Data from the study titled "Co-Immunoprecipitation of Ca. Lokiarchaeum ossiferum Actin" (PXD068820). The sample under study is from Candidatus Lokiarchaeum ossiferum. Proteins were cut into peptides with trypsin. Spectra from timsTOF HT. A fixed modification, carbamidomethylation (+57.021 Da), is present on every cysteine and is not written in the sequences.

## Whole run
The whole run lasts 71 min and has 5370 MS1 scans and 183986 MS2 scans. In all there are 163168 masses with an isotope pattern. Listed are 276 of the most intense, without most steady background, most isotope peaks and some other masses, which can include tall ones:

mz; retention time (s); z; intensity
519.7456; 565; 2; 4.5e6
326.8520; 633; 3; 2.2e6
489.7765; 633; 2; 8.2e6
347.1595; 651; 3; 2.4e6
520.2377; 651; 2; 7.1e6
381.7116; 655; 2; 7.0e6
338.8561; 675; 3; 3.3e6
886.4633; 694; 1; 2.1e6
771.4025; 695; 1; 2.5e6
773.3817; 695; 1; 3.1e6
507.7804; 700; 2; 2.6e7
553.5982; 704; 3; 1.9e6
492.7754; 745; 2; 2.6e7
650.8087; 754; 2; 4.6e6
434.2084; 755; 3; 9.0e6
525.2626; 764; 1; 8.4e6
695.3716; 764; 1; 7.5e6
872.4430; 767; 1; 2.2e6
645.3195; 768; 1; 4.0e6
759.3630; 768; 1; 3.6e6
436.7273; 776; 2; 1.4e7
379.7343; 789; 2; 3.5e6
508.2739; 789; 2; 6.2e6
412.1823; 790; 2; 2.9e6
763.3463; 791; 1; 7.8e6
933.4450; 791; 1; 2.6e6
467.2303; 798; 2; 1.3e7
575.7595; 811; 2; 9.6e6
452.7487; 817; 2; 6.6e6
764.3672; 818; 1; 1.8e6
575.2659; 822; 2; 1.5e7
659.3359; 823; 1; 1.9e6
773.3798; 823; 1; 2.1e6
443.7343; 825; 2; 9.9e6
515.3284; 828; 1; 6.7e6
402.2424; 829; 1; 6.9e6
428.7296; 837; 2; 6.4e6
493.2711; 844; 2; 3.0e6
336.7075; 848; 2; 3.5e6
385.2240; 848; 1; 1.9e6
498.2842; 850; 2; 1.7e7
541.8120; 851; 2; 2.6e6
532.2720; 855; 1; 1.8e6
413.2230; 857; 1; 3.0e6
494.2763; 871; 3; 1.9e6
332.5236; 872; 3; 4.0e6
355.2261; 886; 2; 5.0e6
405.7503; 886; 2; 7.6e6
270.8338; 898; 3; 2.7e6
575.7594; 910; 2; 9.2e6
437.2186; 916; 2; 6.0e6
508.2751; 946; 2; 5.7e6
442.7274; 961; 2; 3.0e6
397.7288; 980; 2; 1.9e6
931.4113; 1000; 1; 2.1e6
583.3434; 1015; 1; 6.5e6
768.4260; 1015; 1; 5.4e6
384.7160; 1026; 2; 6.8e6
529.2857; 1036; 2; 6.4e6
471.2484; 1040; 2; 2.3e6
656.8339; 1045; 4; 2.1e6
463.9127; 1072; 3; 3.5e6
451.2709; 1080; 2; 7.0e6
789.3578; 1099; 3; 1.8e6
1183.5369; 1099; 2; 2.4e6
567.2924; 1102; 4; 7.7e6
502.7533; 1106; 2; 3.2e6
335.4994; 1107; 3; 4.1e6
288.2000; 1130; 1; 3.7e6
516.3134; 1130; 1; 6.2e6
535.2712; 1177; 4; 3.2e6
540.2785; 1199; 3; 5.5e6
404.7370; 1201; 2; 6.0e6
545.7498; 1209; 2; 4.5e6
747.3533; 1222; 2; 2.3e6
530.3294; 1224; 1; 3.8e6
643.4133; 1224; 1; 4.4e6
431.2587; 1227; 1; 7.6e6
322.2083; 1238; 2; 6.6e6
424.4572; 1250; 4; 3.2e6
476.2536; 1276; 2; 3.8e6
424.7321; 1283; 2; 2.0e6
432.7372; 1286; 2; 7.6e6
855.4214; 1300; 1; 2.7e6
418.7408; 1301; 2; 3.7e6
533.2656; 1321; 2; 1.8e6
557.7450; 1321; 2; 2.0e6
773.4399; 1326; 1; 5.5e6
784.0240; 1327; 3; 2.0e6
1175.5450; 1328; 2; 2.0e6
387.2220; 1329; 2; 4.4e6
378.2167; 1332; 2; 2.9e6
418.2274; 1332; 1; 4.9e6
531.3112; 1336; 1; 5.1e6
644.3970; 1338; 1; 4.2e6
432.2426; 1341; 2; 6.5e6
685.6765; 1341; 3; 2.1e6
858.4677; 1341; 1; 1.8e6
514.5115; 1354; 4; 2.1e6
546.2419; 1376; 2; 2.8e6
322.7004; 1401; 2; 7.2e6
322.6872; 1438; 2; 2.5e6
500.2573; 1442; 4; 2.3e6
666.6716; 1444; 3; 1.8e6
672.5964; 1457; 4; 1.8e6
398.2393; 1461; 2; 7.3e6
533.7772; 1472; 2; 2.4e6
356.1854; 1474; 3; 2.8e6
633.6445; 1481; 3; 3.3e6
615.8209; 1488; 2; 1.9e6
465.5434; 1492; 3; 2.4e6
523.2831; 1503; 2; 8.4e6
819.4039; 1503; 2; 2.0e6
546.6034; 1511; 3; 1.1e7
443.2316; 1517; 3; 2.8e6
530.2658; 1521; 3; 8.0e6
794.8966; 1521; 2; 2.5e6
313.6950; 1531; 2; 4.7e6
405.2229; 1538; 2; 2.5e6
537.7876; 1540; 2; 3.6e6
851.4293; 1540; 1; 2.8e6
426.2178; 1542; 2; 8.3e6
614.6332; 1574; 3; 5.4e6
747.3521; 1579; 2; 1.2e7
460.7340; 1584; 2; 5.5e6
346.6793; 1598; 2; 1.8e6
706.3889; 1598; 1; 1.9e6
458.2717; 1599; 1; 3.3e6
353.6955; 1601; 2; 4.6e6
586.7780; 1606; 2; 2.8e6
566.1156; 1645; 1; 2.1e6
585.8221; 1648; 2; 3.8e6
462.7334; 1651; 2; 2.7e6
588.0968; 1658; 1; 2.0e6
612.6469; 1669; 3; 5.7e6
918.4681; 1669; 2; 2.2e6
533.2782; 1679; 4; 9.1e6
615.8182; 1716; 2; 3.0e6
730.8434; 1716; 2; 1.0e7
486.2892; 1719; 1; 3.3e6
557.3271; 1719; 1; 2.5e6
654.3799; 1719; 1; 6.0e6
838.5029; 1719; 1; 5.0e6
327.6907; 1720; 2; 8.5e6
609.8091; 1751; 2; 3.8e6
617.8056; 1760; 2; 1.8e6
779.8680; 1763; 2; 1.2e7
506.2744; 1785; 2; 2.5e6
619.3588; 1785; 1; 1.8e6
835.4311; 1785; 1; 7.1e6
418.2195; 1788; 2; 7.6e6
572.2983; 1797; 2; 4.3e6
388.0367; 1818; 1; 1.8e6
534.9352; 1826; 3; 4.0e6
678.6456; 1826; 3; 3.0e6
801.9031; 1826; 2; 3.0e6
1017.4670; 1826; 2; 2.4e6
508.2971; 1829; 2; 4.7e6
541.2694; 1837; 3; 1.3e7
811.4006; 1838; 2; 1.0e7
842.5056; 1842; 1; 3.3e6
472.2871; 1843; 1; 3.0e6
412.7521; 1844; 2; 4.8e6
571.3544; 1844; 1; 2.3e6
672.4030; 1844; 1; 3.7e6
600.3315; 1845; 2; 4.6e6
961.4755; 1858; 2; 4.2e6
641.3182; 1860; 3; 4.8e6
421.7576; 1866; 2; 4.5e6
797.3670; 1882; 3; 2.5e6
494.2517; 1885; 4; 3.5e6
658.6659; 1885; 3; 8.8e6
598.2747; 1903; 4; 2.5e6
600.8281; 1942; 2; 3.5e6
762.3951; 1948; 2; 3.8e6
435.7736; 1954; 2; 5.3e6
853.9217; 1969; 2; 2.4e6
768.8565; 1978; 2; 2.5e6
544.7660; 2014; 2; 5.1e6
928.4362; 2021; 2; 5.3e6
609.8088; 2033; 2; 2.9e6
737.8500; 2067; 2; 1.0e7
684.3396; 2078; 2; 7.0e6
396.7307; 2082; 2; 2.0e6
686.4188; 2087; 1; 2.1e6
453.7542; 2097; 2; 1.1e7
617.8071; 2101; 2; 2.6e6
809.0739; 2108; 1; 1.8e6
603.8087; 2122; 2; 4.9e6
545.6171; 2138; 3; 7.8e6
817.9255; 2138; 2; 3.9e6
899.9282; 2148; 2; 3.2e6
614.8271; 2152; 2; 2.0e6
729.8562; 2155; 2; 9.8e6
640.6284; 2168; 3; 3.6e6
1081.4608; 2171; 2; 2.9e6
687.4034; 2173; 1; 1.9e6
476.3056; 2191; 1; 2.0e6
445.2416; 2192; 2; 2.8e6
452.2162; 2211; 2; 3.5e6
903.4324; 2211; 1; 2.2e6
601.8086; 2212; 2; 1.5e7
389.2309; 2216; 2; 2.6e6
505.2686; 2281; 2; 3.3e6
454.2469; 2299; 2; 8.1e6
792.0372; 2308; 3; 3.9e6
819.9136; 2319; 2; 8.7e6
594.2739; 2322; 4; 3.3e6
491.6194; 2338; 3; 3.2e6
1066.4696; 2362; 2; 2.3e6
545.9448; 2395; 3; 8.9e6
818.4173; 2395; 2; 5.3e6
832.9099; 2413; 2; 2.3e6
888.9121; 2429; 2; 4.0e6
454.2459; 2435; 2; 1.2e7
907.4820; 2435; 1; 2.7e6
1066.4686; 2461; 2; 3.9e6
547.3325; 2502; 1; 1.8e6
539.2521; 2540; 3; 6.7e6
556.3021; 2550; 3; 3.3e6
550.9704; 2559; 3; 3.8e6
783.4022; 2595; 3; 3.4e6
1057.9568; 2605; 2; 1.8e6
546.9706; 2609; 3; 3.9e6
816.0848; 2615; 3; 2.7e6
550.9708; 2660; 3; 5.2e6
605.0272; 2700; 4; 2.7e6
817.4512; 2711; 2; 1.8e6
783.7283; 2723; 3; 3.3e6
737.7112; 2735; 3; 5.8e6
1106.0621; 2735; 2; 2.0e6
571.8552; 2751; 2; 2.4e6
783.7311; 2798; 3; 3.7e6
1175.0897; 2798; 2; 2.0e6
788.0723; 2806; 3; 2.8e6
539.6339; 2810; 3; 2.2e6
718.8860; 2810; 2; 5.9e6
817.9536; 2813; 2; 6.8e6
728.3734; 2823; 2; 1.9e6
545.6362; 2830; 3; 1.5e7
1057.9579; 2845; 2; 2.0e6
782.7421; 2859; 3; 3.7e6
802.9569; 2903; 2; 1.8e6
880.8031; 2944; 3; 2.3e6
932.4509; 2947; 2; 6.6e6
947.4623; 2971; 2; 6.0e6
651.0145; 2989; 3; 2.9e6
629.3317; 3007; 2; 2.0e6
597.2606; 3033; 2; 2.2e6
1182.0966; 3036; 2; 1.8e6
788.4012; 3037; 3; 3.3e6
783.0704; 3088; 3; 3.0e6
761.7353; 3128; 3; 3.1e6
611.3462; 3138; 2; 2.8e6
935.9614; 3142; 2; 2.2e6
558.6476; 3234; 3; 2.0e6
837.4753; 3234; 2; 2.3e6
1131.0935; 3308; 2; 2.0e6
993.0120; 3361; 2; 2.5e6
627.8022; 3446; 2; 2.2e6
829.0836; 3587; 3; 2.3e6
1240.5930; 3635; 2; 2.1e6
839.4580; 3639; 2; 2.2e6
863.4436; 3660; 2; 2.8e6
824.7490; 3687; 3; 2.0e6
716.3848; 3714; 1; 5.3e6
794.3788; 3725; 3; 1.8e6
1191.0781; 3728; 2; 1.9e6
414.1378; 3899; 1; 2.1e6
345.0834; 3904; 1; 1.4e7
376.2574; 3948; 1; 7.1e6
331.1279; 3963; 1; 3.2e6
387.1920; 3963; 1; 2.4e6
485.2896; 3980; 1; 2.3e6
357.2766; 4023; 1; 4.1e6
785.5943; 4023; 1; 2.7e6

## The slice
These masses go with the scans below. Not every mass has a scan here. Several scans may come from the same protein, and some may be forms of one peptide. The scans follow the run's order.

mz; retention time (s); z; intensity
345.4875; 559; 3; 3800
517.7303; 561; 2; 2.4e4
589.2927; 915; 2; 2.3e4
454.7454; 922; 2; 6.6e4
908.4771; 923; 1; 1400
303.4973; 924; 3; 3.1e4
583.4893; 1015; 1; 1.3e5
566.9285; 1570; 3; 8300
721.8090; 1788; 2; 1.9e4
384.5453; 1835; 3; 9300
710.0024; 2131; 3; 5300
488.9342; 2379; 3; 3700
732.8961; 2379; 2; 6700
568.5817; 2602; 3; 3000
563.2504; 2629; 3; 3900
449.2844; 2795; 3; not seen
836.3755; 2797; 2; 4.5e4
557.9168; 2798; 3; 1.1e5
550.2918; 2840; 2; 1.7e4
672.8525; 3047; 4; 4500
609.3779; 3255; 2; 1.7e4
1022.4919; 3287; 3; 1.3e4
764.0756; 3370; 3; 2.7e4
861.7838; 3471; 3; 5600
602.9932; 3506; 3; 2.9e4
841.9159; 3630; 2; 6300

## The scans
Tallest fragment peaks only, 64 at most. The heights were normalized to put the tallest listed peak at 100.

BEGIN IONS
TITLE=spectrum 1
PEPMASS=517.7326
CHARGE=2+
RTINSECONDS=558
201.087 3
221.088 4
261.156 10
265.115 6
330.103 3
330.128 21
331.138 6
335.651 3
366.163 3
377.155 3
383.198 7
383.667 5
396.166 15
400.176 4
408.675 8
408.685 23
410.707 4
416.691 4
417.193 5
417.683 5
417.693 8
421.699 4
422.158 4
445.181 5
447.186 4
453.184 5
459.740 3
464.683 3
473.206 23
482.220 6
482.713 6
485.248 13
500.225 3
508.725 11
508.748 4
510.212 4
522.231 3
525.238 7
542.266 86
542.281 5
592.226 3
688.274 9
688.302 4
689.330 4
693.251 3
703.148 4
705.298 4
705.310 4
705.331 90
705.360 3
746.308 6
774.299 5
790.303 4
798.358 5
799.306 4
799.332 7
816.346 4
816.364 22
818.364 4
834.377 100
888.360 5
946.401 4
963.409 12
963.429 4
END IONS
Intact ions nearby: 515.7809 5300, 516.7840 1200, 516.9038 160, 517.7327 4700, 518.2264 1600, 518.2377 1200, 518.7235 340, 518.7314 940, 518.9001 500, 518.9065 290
Rank 1: AEEYGSHNK, 0.99
From: Isocitrate dehydrogenase (NADP(+)) (NEF87_000071, A0ABY6HMJ4)
What each peak is: 201.087: b2 | 261.156: y2 | 330.128: b3 | 396.166: internal GSHN | 408.685: y7-H2O++ | 417.693: y7++ | 422.158: internal EEY | 445.181: internal YGSH | 473.206: y8-H2O++ | 482.220: y8++ | 485.248: y4 | 508.725: precursor-H2O++ | 525.238: y5-NH3 | 542.266: y5 | 688.302: y6-NH3 | 705.331: y6 | 746.308: a7 | 774.299: b7 | 816.364: y7-H2O | 834.377: y7 | 888.360: b8 | 946.401: y8-NH3 | 963.409: y8

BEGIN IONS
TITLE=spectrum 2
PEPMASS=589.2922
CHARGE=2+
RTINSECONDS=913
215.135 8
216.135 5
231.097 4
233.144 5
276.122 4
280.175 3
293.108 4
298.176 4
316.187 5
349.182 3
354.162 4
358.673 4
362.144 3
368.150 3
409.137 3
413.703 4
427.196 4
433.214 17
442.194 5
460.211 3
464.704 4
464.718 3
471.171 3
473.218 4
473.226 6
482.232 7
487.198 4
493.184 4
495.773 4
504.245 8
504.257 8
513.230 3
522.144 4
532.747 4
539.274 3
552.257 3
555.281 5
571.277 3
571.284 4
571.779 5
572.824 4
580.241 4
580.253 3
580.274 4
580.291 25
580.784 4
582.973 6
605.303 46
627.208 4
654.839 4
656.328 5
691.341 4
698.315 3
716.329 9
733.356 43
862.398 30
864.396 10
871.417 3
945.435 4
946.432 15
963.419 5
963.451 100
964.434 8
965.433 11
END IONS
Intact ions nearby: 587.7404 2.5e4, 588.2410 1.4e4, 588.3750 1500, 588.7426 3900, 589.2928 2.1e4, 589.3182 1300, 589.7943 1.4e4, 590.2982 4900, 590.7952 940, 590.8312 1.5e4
Rank 1: TITEQTAGNSR, 0.99
From: Isocitrate dehydrogenase (NADP(+)) (NEF87_000071, A0ABY6HMJ4)
What each peak is: 215.135: b2 | 231.097: internal TE | 298.176: b3-H2O | 316.187: b3 | 358.673: y7-NH3++ | 433.214: y4 | 473.226: y9-H2O++ | 482.232: y9++ | 504.257: y5 | 555.281: b5-H2O | 580.291: precursor-H2O++ | 580.784: precursor-NH3++ | 605.303: y6 | 656.328: b6-H2O | 716.329: y7-NH3 | 733.356: y7 | 862.398: y8 | 945.435: y9-H2O | 946.432: y9-NH3 | 963.451: y9

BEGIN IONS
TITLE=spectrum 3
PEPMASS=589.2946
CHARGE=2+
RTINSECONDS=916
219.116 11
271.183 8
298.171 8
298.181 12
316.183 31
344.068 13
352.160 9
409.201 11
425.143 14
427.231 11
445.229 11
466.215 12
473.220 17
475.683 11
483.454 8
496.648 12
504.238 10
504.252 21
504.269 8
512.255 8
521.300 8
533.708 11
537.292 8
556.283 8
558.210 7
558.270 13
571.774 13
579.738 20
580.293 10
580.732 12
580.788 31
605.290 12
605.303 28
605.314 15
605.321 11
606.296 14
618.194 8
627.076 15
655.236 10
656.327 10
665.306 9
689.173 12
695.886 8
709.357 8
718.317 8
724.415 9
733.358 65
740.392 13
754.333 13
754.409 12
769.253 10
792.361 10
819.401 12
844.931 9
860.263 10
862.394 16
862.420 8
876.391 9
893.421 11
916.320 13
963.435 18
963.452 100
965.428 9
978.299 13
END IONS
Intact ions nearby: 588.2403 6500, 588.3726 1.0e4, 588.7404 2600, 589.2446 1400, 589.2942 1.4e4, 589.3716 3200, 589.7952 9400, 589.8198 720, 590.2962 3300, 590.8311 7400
Same precursor as scan 2 and at about the same time. Recurring here: scan 2's b3, y5, y6, y7, y8 and y9.
Rank 1: TITEQTAGNSR, 0.99
From: Isocitrate dehydrogenase (NADP(+)) (NEF87_000071, A0ABY6HMJ4)
What each peak is: 298.171: b3-H2O | 316.183: b3 | 445.229: b4 | 473.220: y9-H2O++ | 504.252: y5 | 580.293: precursor-H2O++ | 580.788: precursor-NH3++ | 605.303: y6 | 656.327: b6-H2O | 733.358: y7 | 862.394: y8 | 963.452: y9

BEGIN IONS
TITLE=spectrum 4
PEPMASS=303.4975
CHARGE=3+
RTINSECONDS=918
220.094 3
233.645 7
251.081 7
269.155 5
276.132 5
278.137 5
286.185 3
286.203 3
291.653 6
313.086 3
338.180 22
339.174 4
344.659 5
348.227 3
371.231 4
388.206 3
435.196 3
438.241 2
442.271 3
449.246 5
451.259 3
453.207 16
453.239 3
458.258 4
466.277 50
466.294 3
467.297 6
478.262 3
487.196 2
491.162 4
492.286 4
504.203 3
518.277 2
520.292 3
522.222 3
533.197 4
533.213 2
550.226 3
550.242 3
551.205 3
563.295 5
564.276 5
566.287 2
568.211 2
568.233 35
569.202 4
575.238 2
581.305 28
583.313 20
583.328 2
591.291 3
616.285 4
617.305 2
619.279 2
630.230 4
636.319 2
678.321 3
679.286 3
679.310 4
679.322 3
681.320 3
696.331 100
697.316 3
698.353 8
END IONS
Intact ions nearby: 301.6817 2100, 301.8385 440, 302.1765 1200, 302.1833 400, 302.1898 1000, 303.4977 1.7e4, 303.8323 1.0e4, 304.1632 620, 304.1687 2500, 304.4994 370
Rank 1: VIDDYRK, 0.85
From: Tubulin-like protein CetZ (NEF87_000710, A0ABY6HLN7)
What each peak is: 233.645: y3++ | 286.185: y2-NH3 | 435.196: internal DYR | 449.246: y3-NH3 | 466.277: y3 | 550.226: internal DDYR | 563.295: y4-H2O | 564.276: y4-NH3 | 581.305: y4 | 678.321: y5-H2O | 679.310: y5-NH3 | 696.331: y5

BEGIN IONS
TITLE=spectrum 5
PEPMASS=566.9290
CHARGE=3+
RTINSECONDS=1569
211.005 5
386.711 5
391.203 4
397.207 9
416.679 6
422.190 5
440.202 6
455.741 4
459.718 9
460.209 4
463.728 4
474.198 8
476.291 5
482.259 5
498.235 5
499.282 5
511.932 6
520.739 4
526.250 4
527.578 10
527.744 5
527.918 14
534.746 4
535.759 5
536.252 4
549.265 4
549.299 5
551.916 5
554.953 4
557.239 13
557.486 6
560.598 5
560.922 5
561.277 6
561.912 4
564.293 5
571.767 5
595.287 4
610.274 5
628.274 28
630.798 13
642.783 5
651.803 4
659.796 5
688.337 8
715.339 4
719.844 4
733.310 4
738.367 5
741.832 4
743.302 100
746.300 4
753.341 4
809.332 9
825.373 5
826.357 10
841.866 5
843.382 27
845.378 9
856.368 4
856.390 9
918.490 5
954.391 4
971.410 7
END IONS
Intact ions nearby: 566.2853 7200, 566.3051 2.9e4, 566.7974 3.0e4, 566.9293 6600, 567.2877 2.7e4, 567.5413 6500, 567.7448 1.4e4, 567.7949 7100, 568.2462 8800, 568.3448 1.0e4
Rank 1: QKEINDDIDACYSK, 0.99
From: Isocitrate dehydrogenase (NADP(+)) (NEF87_000071, A0ABY6HMJ4)
What each peak is: 397.207: y3 | 422.190: b7++ | 482.259: b4-NH3 | 499.282: b4 | 527.744: b9-NH3++ | 536.252: b9++ | 557.239: y4 | 560.922: precursor-H2O+++ | 571.767: b10++ | 610.274: y5-H2O | 628.274: y5 | 642.783: b11-H2O++ | 733.310: b12++ | 743.302: y6 | 825.373: b7-H2O | 826.357: b7-NH3 | 843.382: b7 | 856.390: y7 | 954.391: y8-NH3 | 971.410: y8

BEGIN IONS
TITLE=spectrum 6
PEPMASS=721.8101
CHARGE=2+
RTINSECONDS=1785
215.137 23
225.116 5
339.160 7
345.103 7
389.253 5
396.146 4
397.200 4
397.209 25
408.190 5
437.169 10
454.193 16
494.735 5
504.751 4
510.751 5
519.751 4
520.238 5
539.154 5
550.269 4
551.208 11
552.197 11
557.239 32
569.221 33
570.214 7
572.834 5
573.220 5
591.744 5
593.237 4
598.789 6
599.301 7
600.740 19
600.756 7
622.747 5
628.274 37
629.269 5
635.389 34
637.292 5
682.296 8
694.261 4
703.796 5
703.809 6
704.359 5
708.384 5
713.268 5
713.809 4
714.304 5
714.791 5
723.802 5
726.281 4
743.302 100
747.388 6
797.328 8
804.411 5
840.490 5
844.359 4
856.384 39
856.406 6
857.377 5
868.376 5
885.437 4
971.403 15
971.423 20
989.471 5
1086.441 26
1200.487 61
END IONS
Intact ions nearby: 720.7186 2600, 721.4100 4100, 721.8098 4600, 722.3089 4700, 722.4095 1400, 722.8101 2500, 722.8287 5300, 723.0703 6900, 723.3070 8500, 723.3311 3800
Against scan 5, this peptide measures about 256.16 Da lighter. The peaks in common include that scan's y3, y4, y5, y6, y7 and y8.
Rank 1: EINDDIDACYSK, 0.99
From: Isocitrate dehydrogenase (NADP(+)) (NEF87_000071, A0ABY6HMJ4)
What each peak is: 215.137: a2 | 339.160: b3-H2O | 345.103: internal NDD | 397.209: y3 | 454.193: b4-H2O | 557.239: y4 | 569.221: b5-H2O | 570.214: b5-NH3 | 591.744: y10-H2O++ | 600.740: y10++ | 628.274: y5 | 682.296: b6-H2O | 726.281: y6-NH3 | 743.302: y6 | 797.328: b7-H2O | 856.384: y7 | 868.376: b8-H2O | 971.423: y8 | 1086.441: y9 | 1200.487: y10

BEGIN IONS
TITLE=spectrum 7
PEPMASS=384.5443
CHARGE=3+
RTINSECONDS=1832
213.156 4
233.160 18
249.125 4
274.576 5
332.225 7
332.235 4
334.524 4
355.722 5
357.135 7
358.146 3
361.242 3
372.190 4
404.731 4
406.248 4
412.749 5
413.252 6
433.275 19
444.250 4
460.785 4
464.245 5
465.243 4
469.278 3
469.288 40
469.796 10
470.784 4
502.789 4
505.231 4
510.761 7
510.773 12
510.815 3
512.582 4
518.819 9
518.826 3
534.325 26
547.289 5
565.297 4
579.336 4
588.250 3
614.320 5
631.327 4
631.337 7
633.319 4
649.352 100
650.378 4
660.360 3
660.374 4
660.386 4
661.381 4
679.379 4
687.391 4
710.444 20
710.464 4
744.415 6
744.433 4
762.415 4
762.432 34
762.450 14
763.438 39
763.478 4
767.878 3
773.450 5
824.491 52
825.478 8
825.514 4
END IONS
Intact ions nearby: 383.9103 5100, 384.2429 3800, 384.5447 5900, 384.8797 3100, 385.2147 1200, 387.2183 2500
Rank 1: IEFIDTTGKK, 0.99
From: Isocitrate dehydrogenase (NADP(+)) (NEF87_000071, A0ABY6HMJ4)
What each peak is: 332.225: y3 | 372.190: b3-H2O | 433.275: y4 | 505.231: internal EFID | 510.773: y9-H2O++ | 534.325: y5 | 631.337: y6-H2O | 649.352: y6 | 744.433: y7-H2O | 762.432: y7

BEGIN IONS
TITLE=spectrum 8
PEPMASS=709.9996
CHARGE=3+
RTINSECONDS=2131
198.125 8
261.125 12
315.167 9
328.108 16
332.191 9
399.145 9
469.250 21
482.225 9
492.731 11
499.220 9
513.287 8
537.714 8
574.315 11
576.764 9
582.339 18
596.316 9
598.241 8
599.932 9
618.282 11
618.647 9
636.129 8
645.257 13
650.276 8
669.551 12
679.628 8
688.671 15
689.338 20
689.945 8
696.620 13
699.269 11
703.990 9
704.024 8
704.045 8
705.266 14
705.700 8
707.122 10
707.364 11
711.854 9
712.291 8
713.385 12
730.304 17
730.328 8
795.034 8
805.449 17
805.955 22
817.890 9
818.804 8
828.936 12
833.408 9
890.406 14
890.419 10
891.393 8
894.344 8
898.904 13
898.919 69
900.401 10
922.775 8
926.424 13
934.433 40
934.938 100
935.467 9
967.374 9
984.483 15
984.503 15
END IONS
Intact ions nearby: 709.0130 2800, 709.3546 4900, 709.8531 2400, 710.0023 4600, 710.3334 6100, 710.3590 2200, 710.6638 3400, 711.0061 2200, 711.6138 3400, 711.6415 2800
Rank 1: IM(ox)APDDATQNACEIIHQGK, 0.90
From: Isocitrate dehydrogenase (NADP(+)) (NEF87_000071, A0ABY6HMJ4)
What each peak is: 261.125: b2 | 315.167: y3-NH3 | 332.191: y3 | 469.250: y4 | 582.339: y5 | 703.990: precursor-H2O+++ | 712.291: b7-H2O | 730.304: b7 | 890.406: y16-NH3++ | 898.904: b16++ | 898.919: y16++ | 934.433: y17++ | 984.503: y8

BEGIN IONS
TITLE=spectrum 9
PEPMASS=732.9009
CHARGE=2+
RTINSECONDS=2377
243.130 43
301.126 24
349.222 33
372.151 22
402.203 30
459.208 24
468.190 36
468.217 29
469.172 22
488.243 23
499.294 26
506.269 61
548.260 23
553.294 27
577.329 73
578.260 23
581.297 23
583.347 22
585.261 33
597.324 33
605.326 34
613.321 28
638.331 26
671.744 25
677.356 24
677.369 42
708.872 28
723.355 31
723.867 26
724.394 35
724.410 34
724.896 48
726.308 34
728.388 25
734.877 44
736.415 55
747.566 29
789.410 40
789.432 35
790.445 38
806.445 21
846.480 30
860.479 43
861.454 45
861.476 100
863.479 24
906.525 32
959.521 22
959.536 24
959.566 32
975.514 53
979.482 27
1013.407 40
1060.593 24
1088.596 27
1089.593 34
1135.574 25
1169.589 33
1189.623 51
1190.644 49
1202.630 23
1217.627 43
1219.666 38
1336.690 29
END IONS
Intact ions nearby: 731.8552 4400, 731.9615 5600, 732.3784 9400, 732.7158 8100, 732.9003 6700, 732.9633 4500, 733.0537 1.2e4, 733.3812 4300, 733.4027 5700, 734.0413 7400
Rank 1: KFTEVAGIEIETK, 0.99
From: Isocitrate dehydrogenase (NADP(+)) (NEF87_000071, A0ABY6HMJ4)
What each peak is: 349.222: a3 | 488.243: b4-H2O | 506.269: b4 | 577.329: a5 | 605.326: b5 | 724.394: precursor-NH3++ | 724.896: precursor-NH3++ isotope | 789.432: y7 | 846.480: b8 | 860.479: y8 | 959.536: y9 | 975.514: b9 | 1060.593: a10 | 1088.596: b10 | 1089.593: b10 isotope | 1189.623: y11 | 1217.627: b11 | 1336.690: y12

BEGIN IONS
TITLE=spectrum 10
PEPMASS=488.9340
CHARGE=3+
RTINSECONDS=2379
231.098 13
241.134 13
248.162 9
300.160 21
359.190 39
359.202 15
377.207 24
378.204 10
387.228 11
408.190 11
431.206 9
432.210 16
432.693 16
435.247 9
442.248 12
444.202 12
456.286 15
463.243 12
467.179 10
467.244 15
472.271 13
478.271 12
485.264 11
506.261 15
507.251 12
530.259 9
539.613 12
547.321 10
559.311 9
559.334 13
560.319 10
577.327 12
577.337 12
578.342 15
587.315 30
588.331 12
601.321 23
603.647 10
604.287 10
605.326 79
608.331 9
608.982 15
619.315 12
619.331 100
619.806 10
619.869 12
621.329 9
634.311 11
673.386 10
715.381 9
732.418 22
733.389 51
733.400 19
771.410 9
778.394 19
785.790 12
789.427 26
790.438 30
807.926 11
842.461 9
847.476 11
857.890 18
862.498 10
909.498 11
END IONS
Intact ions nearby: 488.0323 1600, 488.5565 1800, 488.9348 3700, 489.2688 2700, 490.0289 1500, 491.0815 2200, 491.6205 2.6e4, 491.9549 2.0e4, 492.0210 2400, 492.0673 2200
The same neutral mass as scan 9, in a different charge state and at about the same time. The peaks in common include that scan's b4, b5 and y7.
Rank 1: KFTEVAGIEIETK, 0.99
From: Isocitrate dehydrogenase (NADP(+)) (NEF87_000071, A0ABY6HMJ4)
What each peak is: 231.098: internal TE | 248.162: y2 | 359.190: y3-H2O | 359.202: b3-H2O | 377.207: y3 | 472.271: y4-H2O | 485.264: internal IEIE | 506.261: b4 | 577.337: a5 | 587.315: b5-H2O | 601.321: y5-H2O | 605.326: b5 | 619.331: y5 | 715.381: b7-H2O | 732.418: y6 | 733.389: b7 | 771.410: y7-H2O | 789.427: y7 | 842.461: y8-H2O

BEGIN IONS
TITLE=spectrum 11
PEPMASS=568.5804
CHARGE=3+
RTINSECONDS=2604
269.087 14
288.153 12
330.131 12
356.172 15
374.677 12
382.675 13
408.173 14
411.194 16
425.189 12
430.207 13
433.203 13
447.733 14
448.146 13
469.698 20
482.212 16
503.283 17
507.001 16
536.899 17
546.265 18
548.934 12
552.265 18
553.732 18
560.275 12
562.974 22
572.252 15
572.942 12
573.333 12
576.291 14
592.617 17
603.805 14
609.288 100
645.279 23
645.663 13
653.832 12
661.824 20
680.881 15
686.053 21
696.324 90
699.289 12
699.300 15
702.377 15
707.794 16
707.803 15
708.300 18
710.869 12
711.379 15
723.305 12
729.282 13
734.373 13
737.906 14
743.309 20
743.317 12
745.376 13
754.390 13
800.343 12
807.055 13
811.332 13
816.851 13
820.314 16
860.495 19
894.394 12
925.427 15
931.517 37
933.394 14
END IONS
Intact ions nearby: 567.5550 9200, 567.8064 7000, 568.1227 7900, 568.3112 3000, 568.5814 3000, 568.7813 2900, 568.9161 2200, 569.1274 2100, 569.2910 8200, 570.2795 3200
Rank 1: AFAHW(diox)FTDSGFEEK, 0.85
From: Tubulin-like protein CetZ (NEF87_000710, A0ABY6HLN7)
What each peak is: 356.172: internal FAH | 552.265: y4 | 609.288: y5 | 645.279: b5 | 696.324: y6 | 699.289: y11-NH3++ | 707.803: y11++ | 708.300: y11++ isotope | 743.317: y12++ | 816.851: y13++ | 894.394: y8-H2O

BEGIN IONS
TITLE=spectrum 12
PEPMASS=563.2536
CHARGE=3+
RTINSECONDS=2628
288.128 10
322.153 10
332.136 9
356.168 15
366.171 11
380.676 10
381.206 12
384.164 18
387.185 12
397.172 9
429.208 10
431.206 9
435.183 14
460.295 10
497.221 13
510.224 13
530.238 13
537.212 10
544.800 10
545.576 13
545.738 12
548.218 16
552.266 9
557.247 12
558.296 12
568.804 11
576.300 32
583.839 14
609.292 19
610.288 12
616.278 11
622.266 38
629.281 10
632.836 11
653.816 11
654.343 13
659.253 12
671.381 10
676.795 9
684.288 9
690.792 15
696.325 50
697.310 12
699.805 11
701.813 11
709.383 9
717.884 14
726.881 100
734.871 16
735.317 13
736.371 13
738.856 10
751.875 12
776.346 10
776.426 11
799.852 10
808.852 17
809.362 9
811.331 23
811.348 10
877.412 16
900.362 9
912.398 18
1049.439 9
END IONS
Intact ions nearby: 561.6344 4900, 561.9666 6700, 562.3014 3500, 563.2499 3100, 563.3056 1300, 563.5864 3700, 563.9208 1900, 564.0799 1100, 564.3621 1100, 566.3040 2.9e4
Relative to scan 11, the neutral mass is about 15.98 Da lighter. Recurring here: that scan's y4, y5 and y6. Shifted by that mass, divided by the ion's charge: scan 11's y11++ to 699.805, y12++ to 735.317, y13++ to 808.852.
Rank 1: AFAHW(ox)FTDSGFEEK, 0.60; AFAH(ox)WFTDSGFEEK, 0.15
From: Tubulin-like protein CetZ (NEF87_000710, A0ABY6HLN7), if the peptide is right
What each peak is (best match): 387.185: y3-H2O | 397.172: y7-H2O++ | 530.238: y9++ | 552.266: y4 | 557.247: precursor-H2O+++ | 609.292: y5 | 622.266: y10-H2O++ | 629.281: b5 | 690.792: y11-H2O++ | 696.325: y6 | 699.805: y11++ | 735.317: y12++ | 776.346: b6 | 799.852: y13-H2O++ | 808.852: y13++ | 811.348: y7 | 877.412: b7 | 912.398: y8

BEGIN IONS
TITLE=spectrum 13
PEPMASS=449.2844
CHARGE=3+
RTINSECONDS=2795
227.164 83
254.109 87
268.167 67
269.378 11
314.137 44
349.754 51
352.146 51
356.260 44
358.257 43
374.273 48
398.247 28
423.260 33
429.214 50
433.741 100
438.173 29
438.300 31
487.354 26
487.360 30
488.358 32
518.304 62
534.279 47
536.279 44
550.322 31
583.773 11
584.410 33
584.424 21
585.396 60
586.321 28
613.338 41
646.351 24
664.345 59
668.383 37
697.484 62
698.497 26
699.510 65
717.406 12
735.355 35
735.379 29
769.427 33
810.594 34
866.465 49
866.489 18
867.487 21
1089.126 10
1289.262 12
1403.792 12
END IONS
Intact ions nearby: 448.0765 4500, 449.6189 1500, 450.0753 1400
Rank 1: LATYSLLPIVKK, 0.90
From: Isocitrate dehydrogenase (NADP(+)) (NEF87_000071, A0ABY6HMJ4)
What each peak is: 268.167: b3-H2O | 374.273: y3 | 487.360: y4 | 536.279: b5 | 584.410: y5 | 697.484: y6 | 810.594: y7

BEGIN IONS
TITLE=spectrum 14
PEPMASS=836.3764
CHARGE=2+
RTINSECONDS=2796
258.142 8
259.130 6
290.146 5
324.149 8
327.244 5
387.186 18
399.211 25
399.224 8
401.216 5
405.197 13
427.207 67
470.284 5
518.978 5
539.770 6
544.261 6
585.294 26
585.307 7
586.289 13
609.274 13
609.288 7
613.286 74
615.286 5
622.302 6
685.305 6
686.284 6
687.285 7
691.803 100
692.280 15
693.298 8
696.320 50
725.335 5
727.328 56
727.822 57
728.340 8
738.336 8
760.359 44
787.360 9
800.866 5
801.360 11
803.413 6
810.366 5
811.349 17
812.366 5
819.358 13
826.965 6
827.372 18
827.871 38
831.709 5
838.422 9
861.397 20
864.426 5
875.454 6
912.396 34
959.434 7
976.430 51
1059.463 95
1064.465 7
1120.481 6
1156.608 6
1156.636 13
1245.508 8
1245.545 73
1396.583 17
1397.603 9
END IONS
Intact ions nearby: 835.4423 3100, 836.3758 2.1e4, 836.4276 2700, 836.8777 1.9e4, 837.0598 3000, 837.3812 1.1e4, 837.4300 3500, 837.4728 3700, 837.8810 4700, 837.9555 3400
Relative to scan 11, the neutral mass is about 31.98 Da lighter. Shared peaks include that scan's y5 and y6. Moved by the same mass, divided by the ion's charge: that scan's b5 to 613.286, y11++ to 691.803, y12++ to 727.328, y13++ to 800.866.
Rank 1: AFAHWFTDSGFEEK, 0.99
From: Tubulin-like protein CetZ (NEF87_000710, A0ABY6HLN7)
What each peak is: 258.142: y2-H2O | 259.130: y2-NH3 | 290.146: b3 | 387.186: y3-H2O | 399.211: a4 | 405.197: y3 | 427.207: b4 | 585.294: a5 | 609.288: y5 | 613.286: b5 | 691.803: y11++ | 696.320: y6 | 727.328: y12++ | 760.359: b6 | 800.866: y13++ | 811.349: y7 | 827.372: precursor-H2O++ | 827.871: precursor-NH3++ | 861.397: b7 | 912.396: y8 | 976.430: b8 | 1059.463: y9 | 1120.481: b10 | 1245.545: y10 | 1396.583: b12

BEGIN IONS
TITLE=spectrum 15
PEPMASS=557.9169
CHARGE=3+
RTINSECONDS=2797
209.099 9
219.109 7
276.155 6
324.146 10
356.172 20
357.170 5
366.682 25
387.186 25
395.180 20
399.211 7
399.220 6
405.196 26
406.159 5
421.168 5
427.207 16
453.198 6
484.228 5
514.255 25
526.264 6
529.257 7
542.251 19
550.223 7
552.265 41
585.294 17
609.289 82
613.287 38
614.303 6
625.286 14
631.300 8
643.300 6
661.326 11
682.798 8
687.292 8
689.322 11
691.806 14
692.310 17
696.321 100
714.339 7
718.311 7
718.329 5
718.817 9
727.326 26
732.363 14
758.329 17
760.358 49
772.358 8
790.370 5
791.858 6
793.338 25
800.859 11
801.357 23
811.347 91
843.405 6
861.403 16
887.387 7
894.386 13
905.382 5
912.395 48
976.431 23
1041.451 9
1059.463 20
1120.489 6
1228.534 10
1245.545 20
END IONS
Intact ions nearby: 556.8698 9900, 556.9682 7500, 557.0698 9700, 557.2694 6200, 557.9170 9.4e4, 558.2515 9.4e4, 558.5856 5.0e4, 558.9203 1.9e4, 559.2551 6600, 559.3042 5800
The same neutral mass as scan 14, in a different charge state and at about the same time. Shared peaks include that scan's y6, y7, y8, y9, y10, y11++, y12++ and y13++.
Rank 1: AFAHWFTDSGFEEK, 0.99
From: Tubulin-like protein CetZ (NEF87_000710, A0ABY6HLN7)
What each peak is: 276.155: y2 | 324.146: internal HW | 356.172: internal FAH | 387.186: y3-H2O | 395.180: internal AHW | 399.211: a4 | 405.196: y3 | 406.159: internal FEE | 421.168: internal SGFE | 427.207: b4 | 542.251: internal FAHW | 552.265: y4 | 585.294: a5 | 609.289: y5 | 613.287: b5 | 682.798: y11-H2O++ | 691.806: y11++ | 692.310: y11++ isotope | 696.321: y6 | 718.311: y12-H2O++ | 718.817: y12-NH3++ | 727.326: y12++ | 732.363: a6 | 760.358: b6 | 791.858: y13-H2O++ | 793.338: y7-H2O | 800.859: y13++ | 811.347: y7 | 843.405: b7-H2O | 861.403: b7 | 894.386: y8-H2O | 912.395: y8 | 976.431: b8 | 1041.451: y9-H2O | 1059.463: y9 | 1120.489: b10 | 1245.545: y10

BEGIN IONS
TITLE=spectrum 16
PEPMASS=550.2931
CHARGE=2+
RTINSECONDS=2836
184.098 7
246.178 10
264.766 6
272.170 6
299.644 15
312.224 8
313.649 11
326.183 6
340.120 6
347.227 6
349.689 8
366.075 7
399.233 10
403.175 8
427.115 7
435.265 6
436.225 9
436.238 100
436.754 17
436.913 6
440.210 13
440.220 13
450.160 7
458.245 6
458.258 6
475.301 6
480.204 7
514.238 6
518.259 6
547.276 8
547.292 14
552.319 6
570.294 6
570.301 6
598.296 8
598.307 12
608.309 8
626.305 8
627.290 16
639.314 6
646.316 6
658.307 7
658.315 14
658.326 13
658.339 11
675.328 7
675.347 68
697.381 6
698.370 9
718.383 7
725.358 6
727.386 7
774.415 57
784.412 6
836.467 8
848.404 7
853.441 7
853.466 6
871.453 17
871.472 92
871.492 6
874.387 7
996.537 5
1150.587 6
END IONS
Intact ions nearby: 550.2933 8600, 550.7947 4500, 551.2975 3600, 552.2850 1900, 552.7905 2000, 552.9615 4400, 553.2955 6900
Rank 1: DLPVQDWVK, 0.99
From: Isocitrate dehydrogenase (NADP(+)) (NEF87_000071, A0ABY6HMJ4)
What each peak is: 246.178: y2 | 436.238: y7++ | 547.292: y4 | 658.315: y5-NH3 | 675.347: y5 | 725.358: internal PVQDWV | 774.415: y6 | 853.466: y7-H2O | 871.472: y7

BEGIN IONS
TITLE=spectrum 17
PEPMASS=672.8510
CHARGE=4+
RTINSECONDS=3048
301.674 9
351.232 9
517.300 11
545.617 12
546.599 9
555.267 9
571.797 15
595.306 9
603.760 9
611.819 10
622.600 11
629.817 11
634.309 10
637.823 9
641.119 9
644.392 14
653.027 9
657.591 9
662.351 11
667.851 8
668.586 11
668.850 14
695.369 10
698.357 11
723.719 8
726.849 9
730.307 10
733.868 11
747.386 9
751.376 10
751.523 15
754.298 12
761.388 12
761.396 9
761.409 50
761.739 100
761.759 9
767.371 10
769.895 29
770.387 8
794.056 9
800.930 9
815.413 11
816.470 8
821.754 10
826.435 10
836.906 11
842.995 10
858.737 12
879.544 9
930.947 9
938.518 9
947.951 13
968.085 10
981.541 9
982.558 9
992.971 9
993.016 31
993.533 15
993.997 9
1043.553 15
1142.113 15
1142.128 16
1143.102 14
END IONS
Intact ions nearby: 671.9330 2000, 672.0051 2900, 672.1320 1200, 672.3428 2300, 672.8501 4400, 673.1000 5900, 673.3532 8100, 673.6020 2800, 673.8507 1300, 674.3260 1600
Rank 1: TTGFPTVFWLDENRAHDAELIKK, 0.75
From: Isocitrate dehydrogenase (NADP(+)) (NEF87_000071, A0ABY6HMJ4), if the peptide is right
What each peak is: 351.232: y6++ | 662.351: y16+++ | 668.586: precursor-NH3++++ | 695.369: y17+++ | 761.388: y13-NH3++ | 761.396: y19+++ | 769.895: y13++ | 816.470: y7 | 826.435: y14++ | 993.016: y16++

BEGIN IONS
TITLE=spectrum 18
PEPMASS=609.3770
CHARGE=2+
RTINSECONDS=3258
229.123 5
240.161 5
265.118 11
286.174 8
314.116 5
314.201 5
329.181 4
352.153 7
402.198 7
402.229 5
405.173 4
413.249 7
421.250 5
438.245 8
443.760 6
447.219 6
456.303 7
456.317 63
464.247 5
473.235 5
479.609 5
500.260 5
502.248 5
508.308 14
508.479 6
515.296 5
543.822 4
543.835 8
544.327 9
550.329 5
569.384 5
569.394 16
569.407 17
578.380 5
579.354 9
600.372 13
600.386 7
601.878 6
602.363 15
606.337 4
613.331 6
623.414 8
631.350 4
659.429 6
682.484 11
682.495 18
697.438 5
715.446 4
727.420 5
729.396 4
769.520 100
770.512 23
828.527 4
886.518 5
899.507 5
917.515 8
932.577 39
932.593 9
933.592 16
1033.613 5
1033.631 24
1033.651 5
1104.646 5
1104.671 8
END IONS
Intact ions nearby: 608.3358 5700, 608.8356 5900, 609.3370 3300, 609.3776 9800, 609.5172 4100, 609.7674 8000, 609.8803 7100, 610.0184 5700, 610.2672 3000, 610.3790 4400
Rank 1: LATYSLLPIVK, 0.99
From: Isocitrate dehydrogenase (NADP(+)) (NEF87_000071, A0ABY6HMJ4)
What each peak is: 265.118: internal TY | 286.174: b3 | 352.153: internal TYS | 456.317: y4 | 508.308: y9-H2O++ | 543.835: y10-H2O++ | 544.327: y10-NH3++ | 569.407: y5 | 600.372: precursor-H2O++ | 631.350: b6-H2O | 682.484: y6 | 769.520: y7 | 932.577: y8 | 1033.631: y9 | 1104.671: y10

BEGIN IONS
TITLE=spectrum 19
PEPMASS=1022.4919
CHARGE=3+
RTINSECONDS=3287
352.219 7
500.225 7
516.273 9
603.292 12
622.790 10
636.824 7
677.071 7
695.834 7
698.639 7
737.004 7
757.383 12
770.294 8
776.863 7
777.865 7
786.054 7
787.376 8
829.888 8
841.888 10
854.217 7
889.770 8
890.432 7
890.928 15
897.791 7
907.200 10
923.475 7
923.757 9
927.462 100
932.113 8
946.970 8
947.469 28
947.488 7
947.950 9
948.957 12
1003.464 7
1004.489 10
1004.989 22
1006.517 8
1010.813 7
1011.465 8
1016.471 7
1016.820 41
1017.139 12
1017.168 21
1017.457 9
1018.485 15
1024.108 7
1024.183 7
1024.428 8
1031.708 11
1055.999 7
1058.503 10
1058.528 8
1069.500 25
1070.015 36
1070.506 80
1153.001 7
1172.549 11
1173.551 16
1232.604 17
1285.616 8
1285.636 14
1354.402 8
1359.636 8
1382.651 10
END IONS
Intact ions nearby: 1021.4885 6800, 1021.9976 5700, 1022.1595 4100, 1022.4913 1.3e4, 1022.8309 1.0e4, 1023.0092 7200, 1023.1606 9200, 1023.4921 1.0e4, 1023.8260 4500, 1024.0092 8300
Rank 1: no reliable match

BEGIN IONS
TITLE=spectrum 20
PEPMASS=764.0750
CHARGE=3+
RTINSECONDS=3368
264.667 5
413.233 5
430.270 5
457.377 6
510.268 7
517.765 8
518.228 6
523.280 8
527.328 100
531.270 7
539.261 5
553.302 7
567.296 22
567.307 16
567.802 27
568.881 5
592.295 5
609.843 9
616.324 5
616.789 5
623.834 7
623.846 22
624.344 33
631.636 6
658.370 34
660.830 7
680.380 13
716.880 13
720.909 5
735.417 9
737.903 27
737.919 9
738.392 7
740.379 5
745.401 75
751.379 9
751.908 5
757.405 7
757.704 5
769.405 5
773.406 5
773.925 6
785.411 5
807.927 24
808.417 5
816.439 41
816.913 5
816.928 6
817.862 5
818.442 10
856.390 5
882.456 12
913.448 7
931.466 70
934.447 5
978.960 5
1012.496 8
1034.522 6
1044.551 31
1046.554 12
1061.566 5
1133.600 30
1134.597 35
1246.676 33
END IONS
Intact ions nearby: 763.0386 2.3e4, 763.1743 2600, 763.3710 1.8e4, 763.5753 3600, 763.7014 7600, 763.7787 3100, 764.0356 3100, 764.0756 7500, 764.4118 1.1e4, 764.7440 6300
Rank 1: GITNLHVPSDVIIDASMPAAIR, 0.90
From: Isocitrate dehydrogenase (NADP(+)) (NEF87_000071, A0ABY6HMJ4)
What each peak is: 430.270: y4 | 517.765: b10++ | 527.328: y5 | 567.296: b11++ | 567.802: b11++ isotope | 623.846: b12++ | 624.344: b12++ isotope | 658.370: y6 | 680.380: b13++ | 735.417: b7 | 737.903: b14++ | 745.401: y7 | 769.405: y15-H2O++ | 773.406: b15++ | 807.927: b16-H2O++ | 808.417: b16-NH3++ | 816.439: y8 | 816.928: b16++ | 882.456: b17++ | 913.448: y9-H2O | 931.466: y9 | 1034.522: b10 | 1044.551: y10 | 1133.600: b11 | 1134.597: b11 isotope | 1246.676: b12

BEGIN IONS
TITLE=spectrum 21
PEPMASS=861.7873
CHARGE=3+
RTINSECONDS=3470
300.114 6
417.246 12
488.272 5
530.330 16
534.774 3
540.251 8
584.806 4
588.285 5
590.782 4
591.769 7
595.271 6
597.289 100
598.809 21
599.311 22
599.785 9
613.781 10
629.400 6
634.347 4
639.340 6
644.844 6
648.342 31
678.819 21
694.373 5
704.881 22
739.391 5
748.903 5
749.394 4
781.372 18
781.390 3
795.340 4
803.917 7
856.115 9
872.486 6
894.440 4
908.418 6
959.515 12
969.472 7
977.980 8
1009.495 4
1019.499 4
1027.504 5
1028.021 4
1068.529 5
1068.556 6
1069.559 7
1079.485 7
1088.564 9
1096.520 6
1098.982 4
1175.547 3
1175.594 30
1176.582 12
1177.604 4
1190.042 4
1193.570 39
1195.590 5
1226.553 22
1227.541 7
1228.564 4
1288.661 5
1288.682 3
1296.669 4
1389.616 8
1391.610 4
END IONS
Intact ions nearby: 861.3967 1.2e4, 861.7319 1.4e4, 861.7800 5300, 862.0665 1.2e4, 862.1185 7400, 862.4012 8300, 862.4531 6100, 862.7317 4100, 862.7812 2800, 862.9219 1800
Rank 1: TFEIHGQGVVQVLSESNEVLLER, 0.99
From: Isocitrate dehydrogenase (NADP(+)) (NEF87_000071, A0ABY6HMJ4)
What each peak is: 417.246: y3 | 530.330: y4 | 534.774: b10++ | 598.809: b11++ | 599.311: b11++ isotope | 629.400: y5 | 639.340: b12-H2O++ | 644.844: y11++ | 648.342: b12++ | 694.373: y12++ | 704.881: b13++ | 739.391: b14-H2O++ | 749.394: y13-H2O++ | 803.917: b15-H2O++ | 856.115: precursor-NH3+++ | 872.486: y7 | 959.515: y8 | 969.472: b9 | 977.980: b18++ | 1027.504: b19++ | 1068.556: b10 | 1069.559: b10 isotope | 1088.564: y9 | 1175.594: y10 | 1288.682: y11

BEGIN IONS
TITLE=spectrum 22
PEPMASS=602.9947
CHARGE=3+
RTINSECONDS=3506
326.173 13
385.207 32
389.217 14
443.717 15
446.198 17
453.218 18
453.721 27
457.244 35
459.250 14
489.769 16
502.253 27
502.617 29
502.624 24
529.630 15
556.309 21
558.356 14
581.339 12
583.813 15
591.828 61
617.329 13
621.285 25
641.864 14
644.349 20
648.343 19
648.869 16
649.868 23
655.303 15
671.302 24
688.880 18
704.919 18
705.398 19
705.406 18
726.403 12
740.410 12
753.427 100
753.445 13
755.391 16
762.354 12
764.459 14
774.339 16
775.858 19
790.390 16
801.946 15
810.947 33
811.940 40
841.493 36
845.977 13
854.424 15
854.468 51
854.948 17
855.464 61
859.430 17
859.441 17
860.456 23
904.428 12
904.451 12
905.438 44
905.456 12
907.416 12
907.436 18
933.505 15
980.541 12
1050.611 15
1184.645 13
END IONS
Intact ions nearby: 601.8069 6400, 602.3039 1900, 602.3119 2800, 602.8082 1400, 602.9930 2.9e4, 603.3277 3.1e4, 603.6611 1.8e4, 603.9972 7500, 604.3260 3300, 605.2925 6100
Rank 1: VSDPIIFGHVVSVYFK, 0.99
From: Isocitrate dehydrogenase (NADP(+)) (NEF87_000071, A0ABY6HMJ4)
What each peak is: 326.173: internal DPI | 457.244: y3 | 489.769: y8++ | 502.624: y13+++ | 556.309: y4 | 591.828: y10++ | 617.329: b12-H2O++ | 753.427: y13++ | 801.946: y14-H2O++ | 810.947: y14++ | 841.493: y7 | 854.468: y15++

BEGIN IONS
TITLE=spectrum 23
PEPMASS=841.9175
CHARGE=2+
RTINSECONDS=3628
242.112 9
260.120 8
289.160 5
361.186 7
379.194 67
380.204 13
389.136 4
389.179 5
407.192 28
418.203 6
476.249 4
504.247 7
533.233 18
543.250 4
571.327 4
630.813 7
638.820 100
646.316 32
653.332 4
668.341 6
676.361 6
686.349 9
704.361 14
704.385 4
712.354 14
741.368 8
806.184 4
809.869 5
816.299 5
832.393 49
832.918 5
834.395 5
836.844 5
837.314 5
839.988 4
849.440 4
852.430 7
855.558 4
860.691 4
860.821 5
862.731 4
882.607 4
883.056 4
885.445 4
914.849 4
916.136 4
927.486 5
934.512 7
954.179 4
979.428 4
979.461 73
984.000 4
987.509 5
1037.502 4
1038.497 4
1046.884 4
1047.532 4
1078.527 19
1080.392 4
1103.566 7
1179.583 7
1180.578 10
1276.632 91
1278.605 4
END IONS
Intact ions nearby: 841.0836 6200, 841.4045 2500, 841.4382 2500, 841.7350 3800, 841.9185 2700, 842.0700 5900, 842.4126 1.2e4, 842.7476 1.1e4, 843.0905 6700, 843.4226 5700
Rank 1: TTGFPTVFWLDENR, 0.99
From: Isocitrate dehydrogenase (NADP(+)) (NEF87_000071, A0ABY6HMJ4)
What each peak is: 242.112: b3-H2O | 260.120: b3 | 289.160: y2 | 379.194: a4 | 389.179: b4-H2O | 407.192: b4 | 418.203: y3 | 476.249: a5 | 504.247: b5 | 533.233: y4 | 638.820: y10++ | 646.316: y5 | 676.361: a7 | 686.349: b7-H2O | 704.361: b7 | 712.354: y11++ | 832.393: y6 | 832.918: precursor-H2O++ | 979.461: y7 | 1037.502: b9 | 1038.497: b9 isotope | 1078.527: y8 | 1179.583: y9 | 1276.632: y10

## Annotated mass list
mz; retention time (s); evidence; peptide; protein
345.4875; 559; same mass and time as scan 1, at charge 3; AEEYGSHNK; Isocitrate dehydrogenase (NADP(+)) (A0ABY6HMJ4)
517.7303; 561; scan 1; AEEYGSHNK; Isocitrate dehydrogenase (NADP(+)) (A0ABY6HMJ4)
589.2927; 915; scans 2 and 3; TITEQTAGNSR; Isocitrate dehydrogenase (NADP(+)) (A0ABY6HMJ4)
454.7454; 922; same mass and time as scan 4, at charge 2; VIDDYRK; Tubulin-like protein CetZ (A0ABY6HLN7)
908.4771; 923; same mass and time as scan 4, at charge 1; VIDDYRK; Tubulin-like protein CetZ (A0ABY6HLN7)
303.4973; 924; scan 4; VIDDYRK; Tubulin-like protein CetZ (A0ABY6HLN7)
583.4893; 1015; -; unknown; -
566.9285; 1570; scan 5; QKEINDDIDACYSK; Isocitrate dehydrogenase (NADP(+)) (A0ABY6HMJ4)
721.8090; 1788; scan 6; EINDDIDACYSK; Isocitrate dehydrogenase (NADP(+)) (A0ABY6HMJ4)
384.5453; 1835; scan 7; IEFIDTTGKK; Isocitrate dehydrogenase (NADP(+)) (A0ABY6HMJ4)
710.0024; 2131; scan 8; IM(ox)APDDATQNACEIIHQGK; Isocitrate dehydrogenase (NADP(+)) (A0ABY6HMJ4)
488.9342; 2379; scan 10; KFTEVAGIEIETK; Isocitrate dehydrogenase (NADP(+)) (A0ABY6HMJ4)
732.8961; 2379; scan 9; KFTEVAGIEIETK; Isocitrate dehydrogenase (NADP(+)) (A0ABY6HMJ4)
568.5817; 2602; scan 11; AFAHW(diox)FTDSGFEEK; Tubulin-like protein CetZ (A0ABY6HLN7)
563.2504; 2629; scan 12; AFAHW(ox)FTDSGFEEK (uncertain); Tubulin-like protein CetZ (A0ABY6HLN7), if the peptide is right
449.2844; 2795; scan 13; LATYSLLPIVKK; Isocitrate dehydrogenase (NADP(+)) (A0ABY6HMJ4)
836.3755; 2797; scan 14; AFAHWFTDSGFEEK; Tubulin-like protein CetZ (A0ABY6HLN7)
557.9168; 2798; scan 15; AFAHWFTDSGFEEK; Tubulin-like protein CetZ (A0ABY6HLN7)
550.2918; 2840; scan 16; DLPVQDWVK; Isocitrate dehydrogenase (NADP(+)) (A0ABY6HMJ4)
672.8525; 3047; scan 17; TTGFPTVFWLDENRAHDAELIKK (uncertain); Isocitrate dehydrogenase (NADP(+)) (A0ABY6HMJ4), if the peptide is right
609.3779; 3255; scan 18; LATYSLLPIVK; Isocitrate dehydrogenase (NADP(+)) (A0ABY6HMJ4)
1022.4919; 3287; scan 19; unknown; -
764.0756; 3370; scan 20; GITNLHVPSDVIIDASMPAAIR; Isocitrate dehydrogenase (NADP(+)) (A0ABY6HMJ4)
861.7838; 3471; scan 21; TFEIHGQGVVQVLSESNEVLLER; Isocitrate dehydrogenase (NADP(+)) (A0ABY6HMJ4)
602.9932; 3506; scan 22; VSDPIIFGHVVSVYFK; Isocitrate dehydrogenase (NADP(+)) (A0ABY6HMJ4)
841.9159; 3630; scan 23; TTGFPTVFWLDENR; Isocitrate dehydrogenase (NADP(+)) (A0ABY6HMJ4)

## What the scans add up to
- Scans 1, 2, 3, 5, 6, 7, 8, 9, 10, 13, 16, 18, 20, 21, 22 and 23: 14 peptides of Isocitrate dehydrogenase (NADP(+)) (NEF87_000071, A0ABY6HMJ4). These scans cover residues 19-42, 191-211, 265-280, 316-329, 341-362, 421-452, 467-475, 483-496 and 522-540 of its 744 residues. Scan 17 may belong here too.
- Scans 4, 11, 14 and 15: 2 peptides of Tubulin-like protein CetZ (NEF87_000710, A0ABY6HLN7). These scans cover residues 387-400 and 412-418 of its 423 residues. Scan 12 may belong here too.